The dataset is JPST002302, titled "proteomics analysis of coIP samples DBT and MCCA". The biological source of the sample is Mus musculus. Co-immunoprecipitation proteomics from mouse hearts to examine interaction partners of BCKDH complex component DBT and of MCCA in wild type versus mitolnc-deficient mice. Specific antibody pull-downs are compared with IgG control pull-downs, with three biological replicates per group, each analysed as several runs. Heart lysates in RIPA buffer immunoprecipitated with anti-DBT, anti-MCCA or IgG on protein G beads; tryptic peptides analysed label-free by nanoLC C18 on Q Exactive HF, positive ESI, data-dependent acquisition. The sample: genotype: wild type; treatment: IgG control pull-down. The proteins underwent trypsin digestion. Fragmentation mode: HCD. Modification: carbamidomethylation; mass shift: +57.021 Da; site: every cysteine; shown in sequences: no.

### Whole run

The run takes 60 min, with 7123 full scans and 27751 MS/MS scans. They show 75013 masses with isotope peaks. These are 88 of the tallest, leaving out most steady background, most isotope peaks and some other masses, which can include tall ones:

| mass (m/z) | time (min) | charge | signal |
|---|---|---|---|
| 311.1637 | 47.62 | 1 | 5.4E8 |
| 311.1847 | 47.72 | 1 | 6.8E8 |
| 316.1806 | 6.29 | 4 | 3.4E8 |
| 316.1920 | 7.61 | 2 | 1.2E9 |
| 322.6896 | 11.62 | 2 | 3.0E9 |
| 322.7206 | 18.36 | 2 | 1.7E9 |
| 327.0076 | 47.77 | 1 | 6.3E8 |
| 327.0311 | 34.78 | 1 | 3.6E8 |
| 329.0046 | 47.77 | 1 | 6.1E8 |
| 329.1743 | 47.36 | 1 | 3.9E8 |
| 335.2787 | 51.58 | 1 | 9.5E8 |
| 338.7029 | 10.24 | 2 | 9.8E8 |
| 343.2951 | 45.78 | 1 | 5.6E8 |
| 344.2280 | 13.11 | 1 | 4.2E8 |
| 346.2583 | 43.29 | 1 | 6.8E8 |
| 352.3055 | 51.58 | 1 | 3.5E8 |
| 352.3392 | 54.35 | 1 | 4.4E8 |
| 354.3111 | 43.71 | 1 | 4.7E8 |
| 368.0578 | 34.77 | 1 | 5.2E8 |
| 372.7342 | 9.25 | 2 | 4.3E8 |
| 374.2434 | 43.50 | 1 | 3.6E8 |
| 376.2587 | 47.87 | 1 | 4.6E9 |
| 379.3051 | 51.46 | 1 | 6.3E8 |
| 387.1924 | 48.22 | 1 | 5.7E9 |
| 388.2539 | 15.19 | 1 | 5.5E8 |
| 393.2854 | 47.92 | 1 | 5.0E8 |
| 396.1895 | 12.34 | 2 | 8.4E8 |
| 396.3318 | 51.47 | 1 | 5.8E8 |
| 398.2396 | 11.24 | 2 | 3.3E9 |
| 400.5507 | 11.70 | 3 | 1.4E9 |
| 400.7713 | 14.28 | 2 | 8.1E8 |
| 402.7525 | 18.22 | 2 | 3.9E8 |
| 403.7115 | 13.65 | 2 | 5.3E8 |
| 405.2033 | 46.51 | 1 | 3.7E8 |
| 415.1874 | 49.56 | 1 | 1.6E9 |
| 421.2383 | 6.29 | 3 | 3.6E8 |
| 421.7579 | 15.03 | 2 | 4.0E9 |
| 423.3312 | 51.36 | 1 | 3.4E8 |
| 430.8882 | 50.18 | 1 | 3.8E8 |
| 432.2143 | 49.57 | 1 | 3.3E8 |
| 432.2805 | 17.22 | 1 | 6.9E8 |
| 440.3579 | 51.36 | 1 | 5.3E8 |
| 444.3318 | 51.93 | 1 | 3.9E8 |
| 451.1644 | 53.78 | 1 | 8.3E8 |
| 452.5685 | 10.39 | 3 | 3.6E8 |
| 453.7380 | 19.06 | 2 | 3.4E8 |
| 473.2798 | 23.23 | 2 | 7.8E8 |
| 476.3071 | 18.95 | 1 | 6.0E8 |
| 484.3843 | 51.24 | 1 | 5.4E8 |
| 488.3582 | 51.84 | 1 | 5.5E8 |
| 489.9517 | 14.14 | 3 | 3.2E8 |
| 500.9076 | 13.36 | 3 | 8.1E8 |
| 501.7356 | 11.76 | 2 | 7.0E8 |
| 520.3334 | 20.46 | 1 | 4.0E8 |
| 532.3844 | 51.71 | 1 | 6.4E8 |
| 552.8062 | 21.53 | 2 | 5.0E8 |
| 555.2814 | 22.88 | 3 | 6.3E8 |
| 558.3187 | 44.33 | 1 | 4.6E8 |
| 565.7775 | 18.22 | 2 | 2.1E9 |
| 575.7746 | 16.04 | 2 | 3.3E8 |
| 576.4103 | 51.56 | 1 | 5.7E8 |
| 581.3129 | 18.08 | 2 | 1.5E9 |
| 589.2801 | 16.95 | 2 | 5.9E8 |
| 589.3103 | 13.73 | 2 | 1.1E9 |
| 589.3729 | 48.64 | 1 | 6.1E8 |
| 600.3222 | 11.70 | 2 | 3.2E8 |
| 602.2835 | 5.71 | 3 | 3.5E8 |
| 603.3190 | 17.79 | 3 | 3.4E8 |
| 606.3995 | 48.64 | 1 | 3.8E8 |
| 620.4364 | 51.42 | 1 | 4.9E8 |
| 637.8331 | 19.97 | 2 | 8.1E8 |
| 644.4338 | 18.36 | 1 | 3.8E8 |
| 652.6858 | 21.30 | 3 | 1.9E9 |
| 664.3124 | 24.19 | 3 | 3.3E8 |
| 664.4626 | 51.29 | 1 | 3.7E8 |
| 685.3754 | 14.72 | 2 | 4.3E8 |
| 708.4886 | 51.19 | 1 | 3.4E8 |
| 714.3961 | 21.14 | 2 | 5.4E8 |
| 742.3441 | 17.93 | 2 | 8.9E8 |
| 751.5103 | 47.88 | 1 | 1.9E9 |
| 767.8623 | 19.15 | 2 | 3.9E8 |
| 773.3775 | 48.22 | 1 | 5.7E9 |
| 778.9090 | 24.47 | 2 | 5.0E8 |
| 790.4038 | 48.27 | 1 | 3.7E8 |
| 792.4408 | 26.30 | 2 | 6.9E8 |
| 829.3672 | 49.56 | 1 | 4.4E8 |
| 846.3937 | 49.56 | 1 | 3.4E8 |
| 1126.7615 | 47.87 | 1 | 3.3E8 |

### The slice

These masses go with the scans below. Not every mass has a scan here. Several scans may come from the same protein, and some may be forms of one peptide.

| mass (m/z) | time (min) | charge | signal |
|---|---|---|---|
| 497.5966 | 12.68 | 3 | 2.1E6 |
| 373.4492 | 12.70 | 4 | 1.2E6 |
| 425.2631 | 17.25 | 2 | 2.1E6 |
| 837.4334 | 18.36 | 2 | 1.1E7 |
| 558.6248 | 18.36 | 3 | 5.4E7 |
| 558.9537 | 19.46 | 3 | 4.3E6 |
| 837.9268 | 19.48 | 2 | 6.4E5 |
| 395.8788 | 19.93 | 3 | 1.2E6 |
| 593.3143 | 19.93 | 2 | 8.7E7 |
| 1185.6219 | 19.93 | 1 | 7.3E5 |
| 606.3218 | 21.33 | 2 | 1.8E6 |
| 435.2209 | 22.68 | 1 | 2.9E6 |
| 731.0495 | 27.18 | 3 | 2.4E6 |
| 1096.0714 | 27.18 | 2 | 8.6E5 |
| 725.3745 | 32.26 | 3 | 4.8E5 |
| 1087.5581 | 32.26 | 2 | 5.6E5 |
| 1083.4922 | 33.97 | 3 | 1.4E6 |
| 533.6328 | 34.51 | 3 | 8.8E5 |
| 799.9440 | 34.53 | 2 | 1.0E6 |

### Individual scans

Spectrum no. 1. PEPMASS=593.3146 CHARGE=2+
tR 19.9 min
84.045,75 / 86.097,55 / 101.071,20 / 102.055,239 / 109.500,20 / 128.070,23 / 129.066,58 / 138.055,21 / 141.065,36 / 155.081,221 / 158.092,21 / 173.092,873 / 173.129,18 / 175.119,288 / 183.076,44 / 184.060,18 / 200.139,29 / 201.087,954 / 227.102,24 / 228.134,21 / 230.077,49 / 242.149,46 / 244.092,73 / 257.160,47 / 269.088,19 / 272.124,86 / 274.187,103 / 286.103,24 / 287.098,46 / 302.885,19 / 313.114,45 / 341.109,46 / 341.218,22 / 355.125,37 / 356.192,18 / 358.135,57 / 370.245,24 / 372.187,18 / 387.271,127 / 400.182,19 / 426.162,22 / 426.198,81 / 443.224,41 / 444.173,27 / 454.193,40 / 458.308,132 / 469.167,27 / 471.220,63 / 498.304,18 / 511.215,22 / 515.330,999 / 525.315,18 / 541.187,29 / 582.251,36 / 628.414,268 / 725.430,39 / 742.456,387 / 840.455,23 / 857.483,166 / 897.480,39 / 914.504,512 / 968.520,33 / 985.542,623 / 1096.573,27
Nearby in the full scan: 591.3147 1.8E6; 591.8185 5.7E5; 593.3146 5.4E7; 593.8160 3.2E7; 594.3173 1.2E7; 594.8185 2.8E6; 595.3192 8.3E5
Best candidate: AEAGDNLGALVR (prob. 99%)
What each peak is:
* 175.119 = y1
* 274.187 = y2
* 387.271 = y3
* 458.308 = y4
* 515.330 = y5
* 628.414 = y6
* 742.456 = y7
* 857.483 = y8
* 914.504 = y9
* 985.542 = y10
* 201.087 = b2
* 272.124 = b3
* 444.173 = b5
* 158.092 = y1-NH3
* 257.160 = y2-NH3
* 370.245 = y3-NH3
* 498.304 = y5-NH3
* 725.430 = y7-NH3
* 840.455 = y8-NH3
* 897.480 = y9-NH3
* 968.520 = y10-NH3
* 1096.573 = y11-H2O
* 183.076 = b2-H2O
* 426.162 = b5-H2O
* 541.187 = b6-NH3
* 173.092 = a2
* 101.071 = int. AG-CO
* 129.066 = int. AG
* 200.139 = int. NL-CO
* 228.134 = int. NL
* 230.077 = int. DN
* 242.149 = int. LGA
* 244.092 = int. AGD
* 287.098 = int. GDN
* 341.218 = int. GALV
* 356.192 = int. NLGA
* 358.135 = int. AGDN
* 400.182 = int. GDNL
* 84.045 = E-H2O immonium
* 86.097 = L/I immonium
* 102.055 = E immonium

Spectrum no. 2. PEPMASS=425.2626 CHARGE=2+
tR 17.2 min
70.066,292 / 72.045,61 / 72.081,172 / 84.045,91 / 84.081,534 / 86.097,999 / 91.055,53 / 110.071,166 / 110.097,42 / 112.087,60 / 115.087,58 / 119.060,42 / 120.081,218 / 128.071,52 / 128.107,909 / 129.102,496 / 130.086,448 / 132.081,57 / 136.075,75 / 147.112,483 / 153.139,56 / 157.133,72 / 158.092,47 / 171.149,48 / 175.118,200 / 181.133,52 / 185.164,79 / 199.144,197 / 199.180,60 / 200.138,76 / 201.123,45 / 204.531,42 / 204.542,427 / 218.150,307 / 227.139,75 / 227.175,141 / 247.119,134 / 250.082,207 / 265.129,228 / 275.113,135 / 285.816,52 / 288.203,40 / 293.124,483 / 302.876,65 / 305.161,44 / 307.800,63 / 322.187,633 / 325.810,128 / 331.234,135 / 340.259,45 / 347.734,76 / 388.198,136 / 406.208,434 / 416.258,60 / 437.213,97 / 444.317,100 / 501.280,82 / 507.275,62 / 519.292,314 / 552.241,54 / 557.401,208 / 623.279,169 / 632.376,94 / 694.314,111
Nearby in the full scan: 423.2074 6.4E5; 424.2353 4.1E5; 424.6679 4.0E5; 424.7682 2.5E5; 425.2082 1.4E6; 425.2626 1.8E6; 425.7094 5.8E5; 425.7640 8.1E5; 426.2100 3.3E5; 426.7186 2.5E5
Best candidate: (+26.02)-EHLLLAK (prob. 80%)
What each peak is:
* 147.112 = y1
* 218.150 = y2
* 331.234 = y3
* 444.317 = y4
* 557.401 = y5
* 347.734 = y6++
* 293.124 = b2
* 406.208 = b3
* 519.292 = b4
* 632.376 = b5
* 129.102 = y1-H2O
* 130.086 = y1-NH3
* 200.138 = y2-H2O
* 201.123 = y2-NH3
* 275.113 = b2-H2O
* 388.198 = b3-H2O
* 501.280 = b4-H2O
* 128.071 = a1
* 265.129 = a2
* 416.258 = p-H2O++
* 199.180 = int. LL-CO
* 227.175 = int. LL
* 340.259 = int. LLL
* 84.045 = E-H2O immonium
* 84.081 = K-NH3 immonium
* 86.097 = L/I immonium
* 110.071 = H immonium

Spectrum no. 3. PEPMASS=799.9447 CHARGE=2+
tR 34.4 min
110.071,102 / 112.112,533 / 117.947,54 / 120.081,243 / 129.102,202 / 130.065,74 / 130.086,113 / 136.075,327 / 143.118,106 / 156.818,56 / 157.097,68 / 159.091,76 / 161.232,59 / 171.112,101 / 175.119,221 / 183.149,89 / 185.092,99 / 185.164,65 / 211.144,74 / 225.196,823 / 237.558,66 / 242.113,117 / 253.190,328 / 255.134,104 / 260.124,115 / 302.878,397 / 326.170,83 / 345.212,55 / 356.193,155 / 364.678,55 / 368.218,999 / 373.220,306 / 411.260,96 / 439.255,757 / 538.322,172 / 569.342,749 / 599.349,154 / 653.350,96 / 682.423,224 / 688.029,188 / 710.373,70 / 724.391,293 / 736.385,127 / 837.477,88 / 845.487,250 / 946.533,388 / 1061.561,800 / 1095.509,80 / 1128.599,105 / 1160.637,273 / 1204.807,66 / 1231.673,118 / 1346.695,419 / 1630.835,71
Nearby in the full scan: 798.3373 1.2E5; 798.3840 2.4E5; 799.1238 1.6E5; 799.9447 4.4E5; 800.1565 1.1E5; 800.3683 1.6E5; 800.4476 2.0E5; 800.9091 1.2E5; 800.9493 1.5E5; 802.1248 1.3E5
Best candidate: (+26.02)-LLDAVDTYIPVPTR (prob. 85%)
What each peak is:
* 175.119 = y1
* 373.220 = y3
* 569.342 = y5
* 682.423 = y6
* 845.487 = y7
* 946.533 = y8
* 1061.561 = y9
* 1160.637 = y10
* 1231.673 = y11
* 1346.695 = y12
* 253.190 = b2
* 368.218 = b3
* 439.255 = b4
* 538.322 = b5
* 653.350 = b6
* 356.193 = y3-NH3
* 736.385 = b7-H2O
* 112.112 = a1
* 225.196 = a2
* 411.260 = a4
* 143.118 = int. AV-CO
* 171.112 = int. AV
* 183.149 = int. IP-CO
* 211.144 = int. IP
* 136.075 = Y immonium

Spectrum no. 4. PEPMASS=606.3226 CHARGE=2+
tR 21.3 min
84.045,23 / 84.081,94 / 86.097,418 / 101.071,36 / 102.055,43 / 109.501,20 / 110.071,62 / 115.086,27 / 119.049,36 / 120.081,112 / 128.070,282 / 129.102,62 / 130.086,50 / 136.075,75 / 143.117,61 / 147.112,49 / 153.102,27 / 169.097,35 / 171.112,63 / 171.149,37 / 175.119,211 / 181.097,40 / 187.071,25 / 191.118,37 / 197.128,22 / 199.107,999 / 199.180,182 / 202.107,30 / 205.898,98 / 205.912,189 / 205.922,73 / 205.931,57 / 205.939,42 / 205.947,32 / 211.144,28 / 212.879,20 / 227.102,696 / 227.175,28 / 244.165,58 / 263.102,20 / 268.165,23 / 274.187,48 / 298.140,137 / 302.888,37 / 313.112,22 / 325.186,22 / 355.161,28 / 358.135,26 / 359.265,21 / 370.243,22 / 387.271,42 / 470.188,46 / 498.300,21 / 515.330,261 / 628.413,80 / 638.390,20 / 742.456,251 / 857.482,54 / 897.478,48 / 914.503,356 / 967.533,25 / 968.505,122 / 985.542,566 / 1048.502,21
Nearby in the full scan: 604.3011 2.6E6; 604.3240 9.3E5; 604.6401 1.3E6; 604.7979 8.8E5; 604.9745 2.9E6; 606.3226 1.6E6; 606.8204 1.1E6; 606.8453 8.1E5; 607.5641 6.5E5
Compared with scan 1, the neutral mass is about 26.02 Da heavier. Recurring here: that scan's y2, y3, y5, y6, y7, y8, y9 and y10. Shifted by that mass: that scan's b2 to 227.102, b3 to 298.140, b5 to 470.188.
Best candidate: (+26.02)-AEAGDNLGALVR (prob. 85%)
What each peak is:
* 175.119 = y1
* 274.187 = y2
* 387.271 = y3
* 515.330 = y5
* 628.413 = y6
* 742.456 = y7
* 857.482 = y8
* 914.503 = y9
* 985.542 = y10
* 227.102 = b2
* 298.140 = b3
* 355.161 = b4
* 470.188 = b5
* 370.243 = y3-NH3
* 498.300 = y5-NH3
* 897.478 = y9-NH3
* 967.533 = y10-H2O
* 199.107 = a2
* 143.117 = int. LG-CO
* 171.112 = int. LG
* 358.135 = int. AGDN
* 84.045 = E-H2O immonium
* 86.097 = L/I immonium
* 102.055 = E immonium

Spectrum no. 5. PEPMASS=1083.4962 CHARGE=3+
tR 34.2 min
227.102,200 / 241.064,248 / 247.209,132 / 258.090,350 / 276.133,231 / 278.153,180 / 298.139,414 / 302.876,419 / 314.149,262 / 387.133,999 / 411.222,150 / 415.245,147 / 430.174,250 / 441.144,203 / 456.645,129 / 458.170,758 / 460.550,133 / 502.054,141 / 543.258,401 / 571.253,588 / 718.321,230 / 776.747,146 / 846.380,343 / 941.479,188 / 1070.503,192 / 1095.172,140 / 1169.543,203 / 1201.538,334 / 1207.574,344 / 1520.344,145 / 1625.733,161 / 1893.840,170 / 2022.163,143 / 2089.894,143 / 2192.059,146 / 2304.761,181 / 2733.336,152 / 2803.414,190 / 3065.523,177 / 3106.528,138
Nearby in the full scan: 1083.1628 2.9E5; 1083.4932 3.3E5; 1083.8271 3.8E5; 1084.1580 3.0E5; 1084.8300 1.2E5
Best candidate: not identified

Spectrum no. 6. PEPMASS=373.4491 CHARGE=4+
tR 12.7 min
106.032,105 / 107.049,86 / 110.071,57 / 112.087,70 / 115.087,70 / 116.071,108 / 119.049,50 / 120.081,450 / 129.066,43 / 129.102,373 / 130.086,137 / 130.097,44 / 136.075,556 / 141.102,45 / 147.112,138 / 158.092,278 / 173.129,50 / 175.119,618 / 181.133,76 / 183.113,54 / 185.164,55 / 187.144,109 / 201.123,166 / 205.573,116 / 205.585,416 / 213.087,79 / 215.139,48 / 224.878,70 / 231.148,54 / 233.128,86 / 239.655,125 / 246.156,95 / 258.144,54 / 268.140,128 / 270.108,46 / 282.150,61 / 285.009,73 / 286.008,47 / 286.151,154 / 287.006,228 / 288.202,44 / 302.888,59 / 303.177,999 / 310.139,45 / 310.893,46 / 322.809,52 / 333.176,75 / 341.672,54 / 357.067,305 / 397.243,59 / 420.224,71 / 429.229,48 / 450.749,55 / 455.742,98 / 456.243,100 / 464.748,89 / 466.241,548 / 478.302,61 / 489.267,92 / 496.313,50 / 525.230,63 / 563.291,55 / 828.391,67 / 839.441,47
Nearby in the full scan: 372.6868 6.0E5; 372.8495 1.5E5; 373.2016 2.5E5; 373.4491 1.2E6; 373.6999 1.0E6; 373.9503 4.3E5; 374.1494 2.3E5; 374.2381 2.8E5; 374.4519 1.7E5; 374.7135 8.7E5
Best candidate: KKFPPDGSAPYGAR (prob. 99%)
What each peak is:
* 175.119 = y1
* 246.156 = y2
* 303.177 = y3
* 466.241 = y4
* 563.291 = y5
* 282.150 = y5++
* 129.102 = b2++
* 429.229 = b8++
* 464.748 = b9++
* 158.092 = y1-NH3
* 286.151 = y3-NH3
* 839.441 = b8-H2O
* 420.224 = b8-H2O++
* 455.742 = b9-H2O++
* 129.066 = int. GA
* 213.087 = int. PD
* 270.108 = int. PDG
* 310.139 = int. PPD
* 525.230 = int. PPDGSA
* 112.087 = R-NH3 immonium
* 120.081 = F immonium
* 136.075 = Y immonium
* 456.243 = b9-H2O++ M+1

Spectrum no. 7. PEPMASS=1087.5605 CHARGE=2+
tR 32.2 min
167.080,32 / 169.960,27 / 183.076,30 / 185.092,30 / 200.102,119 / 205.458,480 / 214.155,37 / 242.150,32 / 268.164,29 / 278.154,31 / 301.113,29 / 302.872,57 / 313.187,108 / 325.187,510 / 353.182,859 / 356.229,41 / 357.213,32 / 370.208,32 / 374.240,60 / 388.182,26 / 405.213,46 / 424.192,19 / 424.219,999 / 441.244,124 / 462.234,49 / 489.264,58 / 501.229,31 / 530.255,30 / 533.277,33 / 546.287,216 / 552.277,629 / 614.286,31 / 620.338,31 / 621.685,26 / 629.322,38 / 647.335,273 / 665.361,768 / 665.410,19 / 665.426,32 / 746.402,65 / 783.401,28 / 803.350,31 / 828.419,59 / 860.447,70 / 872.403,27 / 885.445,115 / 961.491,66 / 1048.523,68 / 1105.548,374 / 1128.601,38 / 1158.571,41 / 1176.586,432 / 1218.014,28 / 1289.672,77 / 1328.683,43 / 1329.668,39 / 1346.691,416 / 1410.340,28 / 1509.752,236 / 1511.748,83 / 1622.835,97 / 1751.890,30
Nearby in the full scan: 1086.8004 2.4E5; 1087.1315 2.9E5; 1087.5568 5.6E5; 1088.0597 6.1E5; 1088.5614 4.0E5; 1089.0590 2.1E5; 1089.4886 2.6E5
Best candidate: (-17.03)-QAGIAQLYGIAGSTNVTGDQVK (prob. 99%)
What each peak is:
* 374.240 = y3
* 489.264 = y4
* 546.287 = y5
* 647.335 = y6
* 746.402 = y7
* 860.447 = y8
* 961.491 = y9
* 1048.523 = y10
* 1105.548 = y11
* 1176.586 = y12
* 1289.672 = y13
* 1346.691 = y14
* 1509.752 = y15
* 1622.835 = y16
* 183.076 = b2
* 353.182 = b4
* 424.219 = b5
* 552.277 = b6
* 665.361 = b7
* 828.419 = b8
* 885.445 = b9
* 356.229 = y3-H2O
* 357.213 = y3-NH3
* 629.322 = y6-H2O
* 1158.571 = y12-H2O
* 1328.683 = y14-H2O
* 1329.668 = y14-NH3
* 325.187 = a4
* 200.102 = int. AQ
* 214.155 = int. QL-CO
* 242.150 = int. QL
* 301.113 = int. GDQ
* 313.187 = int. IAQ
* 370.208 = int. GIAQ
* 405.213 = int. QLY
* 462.234 = int. QLYG

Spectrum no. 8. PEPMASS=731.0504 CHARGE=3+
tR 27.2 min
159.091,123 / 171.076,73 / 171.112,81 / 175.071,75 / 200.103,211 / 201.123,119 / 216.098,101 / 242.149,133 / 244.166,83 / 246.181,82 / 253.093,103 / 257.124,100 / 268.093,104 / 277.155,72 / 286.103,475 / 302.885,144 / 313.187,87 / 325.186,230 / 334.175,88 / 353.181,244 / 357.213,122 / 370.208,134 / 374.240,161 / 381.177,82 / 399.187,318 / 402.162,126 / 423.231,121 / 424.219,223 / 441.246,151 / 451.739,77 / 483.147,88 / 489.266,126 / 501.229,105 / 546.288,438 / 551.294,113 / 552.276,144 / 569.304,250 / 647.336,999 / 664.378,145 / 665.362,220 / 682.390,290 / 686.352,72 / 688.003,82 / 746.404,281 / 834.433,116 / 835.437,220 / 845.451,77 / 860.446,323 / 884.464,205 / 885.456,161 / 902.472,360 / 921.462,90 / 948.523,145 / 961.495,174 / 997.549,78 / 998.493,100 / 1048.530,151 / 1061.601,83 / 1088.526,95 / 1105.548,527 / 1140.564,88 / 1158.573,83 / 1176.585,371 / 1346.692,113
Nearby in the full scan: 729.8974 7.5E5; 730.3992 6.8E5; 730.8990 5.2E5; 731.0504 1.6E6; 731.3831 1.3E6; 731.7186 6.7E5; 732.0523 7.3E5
Relative to scan 7, this peptide measures about 17.02 Da heavier. Recurring here: scan 7's y6, y7, y8, y9, y10, y11, y12 and y14. Shifted by that mass: scan 7's b2 to 200.103, b4 to 370.208, b5 to 441.246, b6 to 569.304, b7 to 682.390.
Best candidate: QAGIAQLYGIAGSTNVTGDQVK (prob. 99%)
What each peak is:
* 246.181 = y2
* 374.240 = y3
* 489.266 = y4
* 546.288 = y5
* 647.336 = y6
* 746.404 = y7
* 860.446 = y8
* 961.495 = y9
* 1048.530 = y10
* 1105.548 = y11
* 1176.585 = y12
* 1346.692 = y14
* 200.103 = b2
* 257.124 = b3
* 370.208 = b4
* 441.246 = b5
* 569.304 = b6
* 682.390 = b7
* 845.451 = b8
* 902.472 = b9
* 357.213 = y3-NH3
* 1088.526 = y11-NH3
* 1158.573 = y12-H2O
* 353.181 = b4-NH3
* 423.231 = b5-H2O
* 424.219 = b5-NH3
* 551.294 = b6-H2O
* 552.276 = b6-NH3
* 664.378 = b7-H2O
* 665.362 = b7-NH3
* 884.464 = b9-H2O
* 997.549 = b10-H2O
* 171.112 = int. GI
* 201.123 = int. VT
* 216.098 = int. TN
* 242.149 = int. QL
* 277.155 = int. LY
* 313.187 = int. IAQ
* 334.175 = int. LYG
* 402.162 = int. TGDQ

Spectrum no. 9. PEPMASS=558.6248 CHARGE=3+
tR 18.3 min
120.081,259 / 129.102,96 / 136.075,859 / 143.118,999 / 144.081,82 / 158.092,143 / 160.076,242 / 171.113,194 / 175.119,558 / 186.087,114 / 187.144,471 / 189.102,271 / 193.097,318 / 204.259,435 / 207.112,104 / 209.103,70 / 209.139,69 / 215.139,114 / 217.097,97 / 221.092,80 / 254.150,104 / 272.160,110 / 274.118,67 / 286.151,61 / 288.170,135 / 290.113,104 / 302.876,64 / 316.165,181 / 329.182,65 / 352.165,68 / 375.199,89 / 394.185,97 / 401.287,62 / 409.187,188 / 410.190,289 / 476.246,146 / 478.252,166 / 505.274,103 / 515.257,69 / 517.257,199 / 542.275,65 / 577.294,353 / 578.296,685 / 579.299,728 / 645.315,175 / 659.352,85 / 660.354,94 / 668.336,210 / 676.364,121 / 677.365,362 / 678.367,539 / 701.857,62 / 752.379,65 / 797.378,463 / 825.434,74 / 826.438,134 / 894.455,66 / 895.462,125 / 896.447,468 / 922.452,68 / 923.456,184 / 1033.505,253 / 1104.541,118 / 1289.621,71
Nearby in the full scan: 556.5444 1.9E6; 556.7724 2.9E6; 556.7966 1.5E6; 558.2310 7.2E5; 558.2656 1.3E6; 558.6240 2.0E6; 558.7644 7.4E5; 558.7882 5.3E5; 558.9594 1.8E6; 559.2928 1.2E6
Best candidate: GITINAAHVEYSTAAR (prob. 99%)
What each peak is:
* 175.119 = y1
* 505.274 = y5
* 668.336 = y6
* 797.378 = y7
* 896.447 = y8
* 1033.505 = y9
* 517.257 = y9++
* 1104.541 = y10
* 1289.621 = y12
* 645.315 = y12++
* 701.857 = y13++
* 752.379 = y14++
* 171.113 = b2
* 272.160 = b3
* 158.092 = y1-NH3
* 254.150 = b3-H2O
* 143.118 = a2
* 186.087 = int. NA
* 187.144 = int. IT-CO
* 209.103 = int. AH
* 215.139 = int. IT
* 329.182 = int. TIN
* 394.185 = int. NAAH
* 136.075 = Y immonium

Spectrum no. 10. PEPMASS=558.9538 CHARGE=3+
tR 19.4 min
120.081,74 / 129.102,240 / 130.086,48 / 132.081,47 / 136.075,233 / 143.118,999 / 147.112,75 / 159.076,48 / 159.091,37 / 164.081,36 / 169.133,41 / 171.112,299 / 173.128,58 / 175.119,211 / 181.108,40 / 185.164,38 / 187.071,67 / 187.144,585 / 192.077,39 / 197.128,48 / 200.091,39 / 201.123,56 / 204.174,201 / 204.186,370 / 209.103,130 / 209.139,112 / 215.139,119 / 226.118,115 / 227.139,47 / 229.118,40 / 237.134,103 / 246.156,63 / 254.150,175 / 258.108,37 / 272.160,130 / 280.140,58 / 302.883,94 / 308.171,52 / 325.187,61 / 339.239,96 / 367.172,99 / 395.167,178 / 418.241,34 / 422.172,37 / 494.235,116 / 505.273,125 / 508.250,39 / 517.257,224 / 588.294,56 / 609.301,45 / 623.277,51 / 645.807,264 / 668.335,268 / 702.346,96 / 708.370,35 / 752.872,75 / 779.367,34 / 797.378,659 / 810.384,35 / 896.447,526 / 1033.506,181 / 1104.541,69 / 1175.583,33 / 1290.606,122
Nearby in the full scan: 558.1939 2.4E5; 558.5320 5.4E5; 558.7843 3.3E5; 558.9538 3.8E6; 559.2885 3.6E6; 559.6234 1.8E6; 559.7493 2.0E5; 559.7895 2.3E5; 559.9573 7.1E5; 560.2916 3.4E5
Against scan 9, the neutral mass is about 0.99 Da heavier. The peaks in common include scan 9's y1, y5, y6, y7, y8, y9, y9++ and y10. Moved by the same mass, divided by the ion's charge: scan 9's y12 to 1290.606, y12++ to 645.807, y13++ to 702.346, y14++ to 752.872.
Best candidate: GITIN(+0.98)AAHVEYSTAAR (prob. 99%)
What each peak is:
* 175.119 = y1
* 246.156 = y2
* 418.241 = y4
* 505.273 = y5
* 668.335 = y6
* 797.378 = y7
* 896.447 = y8
* 1033.506 = y9
* 517.257 = y9++
* 1104.541 = y10
* 1175.583 = y11
* 588.294 = y11++
* 1290.606 = y12
* 645.807 = y12++
* 702.346 = y13++
* 752.872 = y14++
* 171.112 = b2
* 272.160 = b3
* 779.367 = y7-H2O
* 508.250 = y9-H2O++
* 254.150 = b3-H2O
* 143.118 = a2
* 159.076 = int. N(+0.98)A-CO
* 181.108 = int. AH-CO
* 187.071 = int. N(+0.98)A
* 187.144 = int. IT-CO
* 197.128 = int. IT-H2O
* 201.123 = int. IN(+0.98)-CO
* 209.103 = int. AH
* 209.139 = int. HV-CO
* 215.139 = int. IT
* 229.118 = int. IN(+0.98)
* 237.134 = int. HV
* 258.108 = int. N(+0.98)AA
* 280.140 = int. AAH
* 308.171 = int. AHV
* 395.167 = int. N(+0.98)AAH
* 136.075 = Y immonium

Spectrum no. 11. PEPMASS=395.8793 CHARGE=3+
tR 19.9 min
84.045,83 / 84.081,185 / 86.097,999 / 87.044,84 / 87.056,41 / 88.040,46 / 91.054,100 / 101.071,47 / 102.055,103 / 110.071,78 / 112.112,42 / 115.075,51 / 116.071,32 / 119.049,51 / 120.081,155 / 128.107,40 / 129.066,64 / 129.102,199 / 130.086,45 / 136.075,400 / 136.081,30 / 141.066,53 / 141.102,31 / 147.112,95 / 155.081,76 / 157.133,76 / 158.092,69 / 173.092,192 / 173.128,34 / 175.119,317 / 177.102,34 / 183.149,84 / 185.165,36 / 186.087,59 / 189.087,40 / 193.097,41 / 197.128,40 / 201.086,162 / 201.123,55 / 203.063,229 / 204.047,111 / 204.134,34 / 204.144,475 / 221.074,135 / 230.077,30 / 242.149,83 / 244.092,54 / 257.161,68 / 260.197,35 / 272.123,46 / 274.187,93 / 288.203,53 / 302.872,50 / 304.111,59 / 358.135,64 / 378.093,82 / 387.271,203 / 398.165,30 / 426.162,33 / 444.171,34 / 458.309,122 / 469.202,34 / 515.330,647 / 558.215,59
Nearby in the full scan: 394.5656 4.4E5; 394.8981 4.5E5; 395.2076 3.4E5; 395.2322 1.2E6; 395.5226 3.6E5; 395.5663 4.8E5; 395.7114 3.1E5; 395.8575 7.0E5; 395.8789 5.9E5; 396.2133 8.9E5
The same neutral mass as scan 1, at another charge and at about the same time. Recurring here: that scan's b2, b3, b5, y1, y2, y3, y4 and y5.
Best candidate: AEAGDNLGALVR (prob. 99%)
What each peak is:
* 175.119 = y1
* 274.187 = y2
* 387.271 = y3
* 458.309 = y4
* 515.330 = y5
* 201.086 = b2
* 272.123 = b3
* 444.171 = b5
* 558.215 = b6
* 158.092 = y1-NH3
* 257.161 = y2-NH3
* 426.162 = b5-H2O
* 173.092 = a2
* 101.071 = int. AG-CO
* 129.066 = int. AG
* 230.077 = int. DN
* 242.149 = int. LGA
* 244.092 = int. AGD
* 358.135 = int. AGDN
* 84.045 = E-H2O immonium
* 86.097 = L/I immonium
* 87.056 = N immonium
* 88.040 = D immonium
* 102.055 = E immonium

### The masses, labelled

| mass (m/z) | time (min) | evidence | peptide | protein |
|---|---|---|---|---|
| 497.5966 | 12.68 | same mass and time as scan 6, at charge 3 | KKFPPDGSAPYGAR | Fbp1 |
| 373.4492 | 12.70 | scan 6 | KKFPPDGSAPYGAR | Fbp1 |
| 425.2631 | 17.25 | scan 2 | (+26.02)-EHLLLAK (uncertain) | Tufm, if the peptide is right |
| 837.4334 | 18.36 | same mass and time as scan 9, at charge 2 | GITINAAHVEYSTAAR | Tufm |
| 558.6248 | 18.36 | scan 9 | GITINAAHVEYSTAAR | Tufm |
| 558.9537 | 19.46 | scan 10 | GITIN(+0.98)AAHVEYSTAAR | Tufm |
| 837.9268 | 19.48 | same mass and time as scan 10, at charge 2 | GITIN(+0.98)AAHVEYSTAAR | Tufm |
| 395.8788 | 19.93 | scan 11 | AEAGDNLGALVR | Tufm |
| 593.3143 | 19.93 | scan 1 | AEAGDNLGALVR | Tufm |
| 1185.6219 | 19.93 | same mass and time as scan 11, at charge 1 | AEAGDNLGALVR | Tufm |
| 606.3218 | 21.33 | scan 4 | (+26.02)-AEAGDNLGALVR | Tufm |
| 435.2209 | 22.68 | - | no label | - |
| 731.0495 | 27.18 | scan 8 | QAGIAQLYGIAGSTNVTGDQVK | Fbp1 |
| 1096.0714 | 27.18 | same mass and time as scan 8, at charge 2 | QAGIAQLYGIAGSTNVTGDQVK | Fbp1 |
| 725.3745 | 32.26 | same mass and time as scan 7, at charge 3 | (-17.03)-QAGIAQLYGIAGSTNVTGDQVK | Fbp1 |
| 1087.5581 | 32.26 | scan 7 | (-17.03)-QAGIAQLYGIAGSTNVTGDQVK | Fbp1 |
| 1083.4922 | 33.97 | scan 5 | no label | - |
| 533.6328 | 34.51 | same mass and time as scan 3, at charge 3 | (+26.02)-LLDAVDTYIPVPTR | Tufm |
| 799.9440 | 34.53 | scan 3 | (+26.02)-LLDAVDTYIPVPTR | Tufm |

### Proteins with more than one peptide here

- Scans 1, 3, 4, 9, 10 and 11: 3 peptides of Elongation factor Tu, mitochondrial (Tufm, Q8BFR5). These scans cover residues 105-120, 239-252 and 316-327 of its 452 residues. Scan 2 may belong here too.
- Scans 6, 7 and 8: 2 peptides of Fructose-1,6-bisphosphatase 1 (Fbp1, Q9QXD6). These scans cover residues 51-72 and 231-244 of its 338 residues.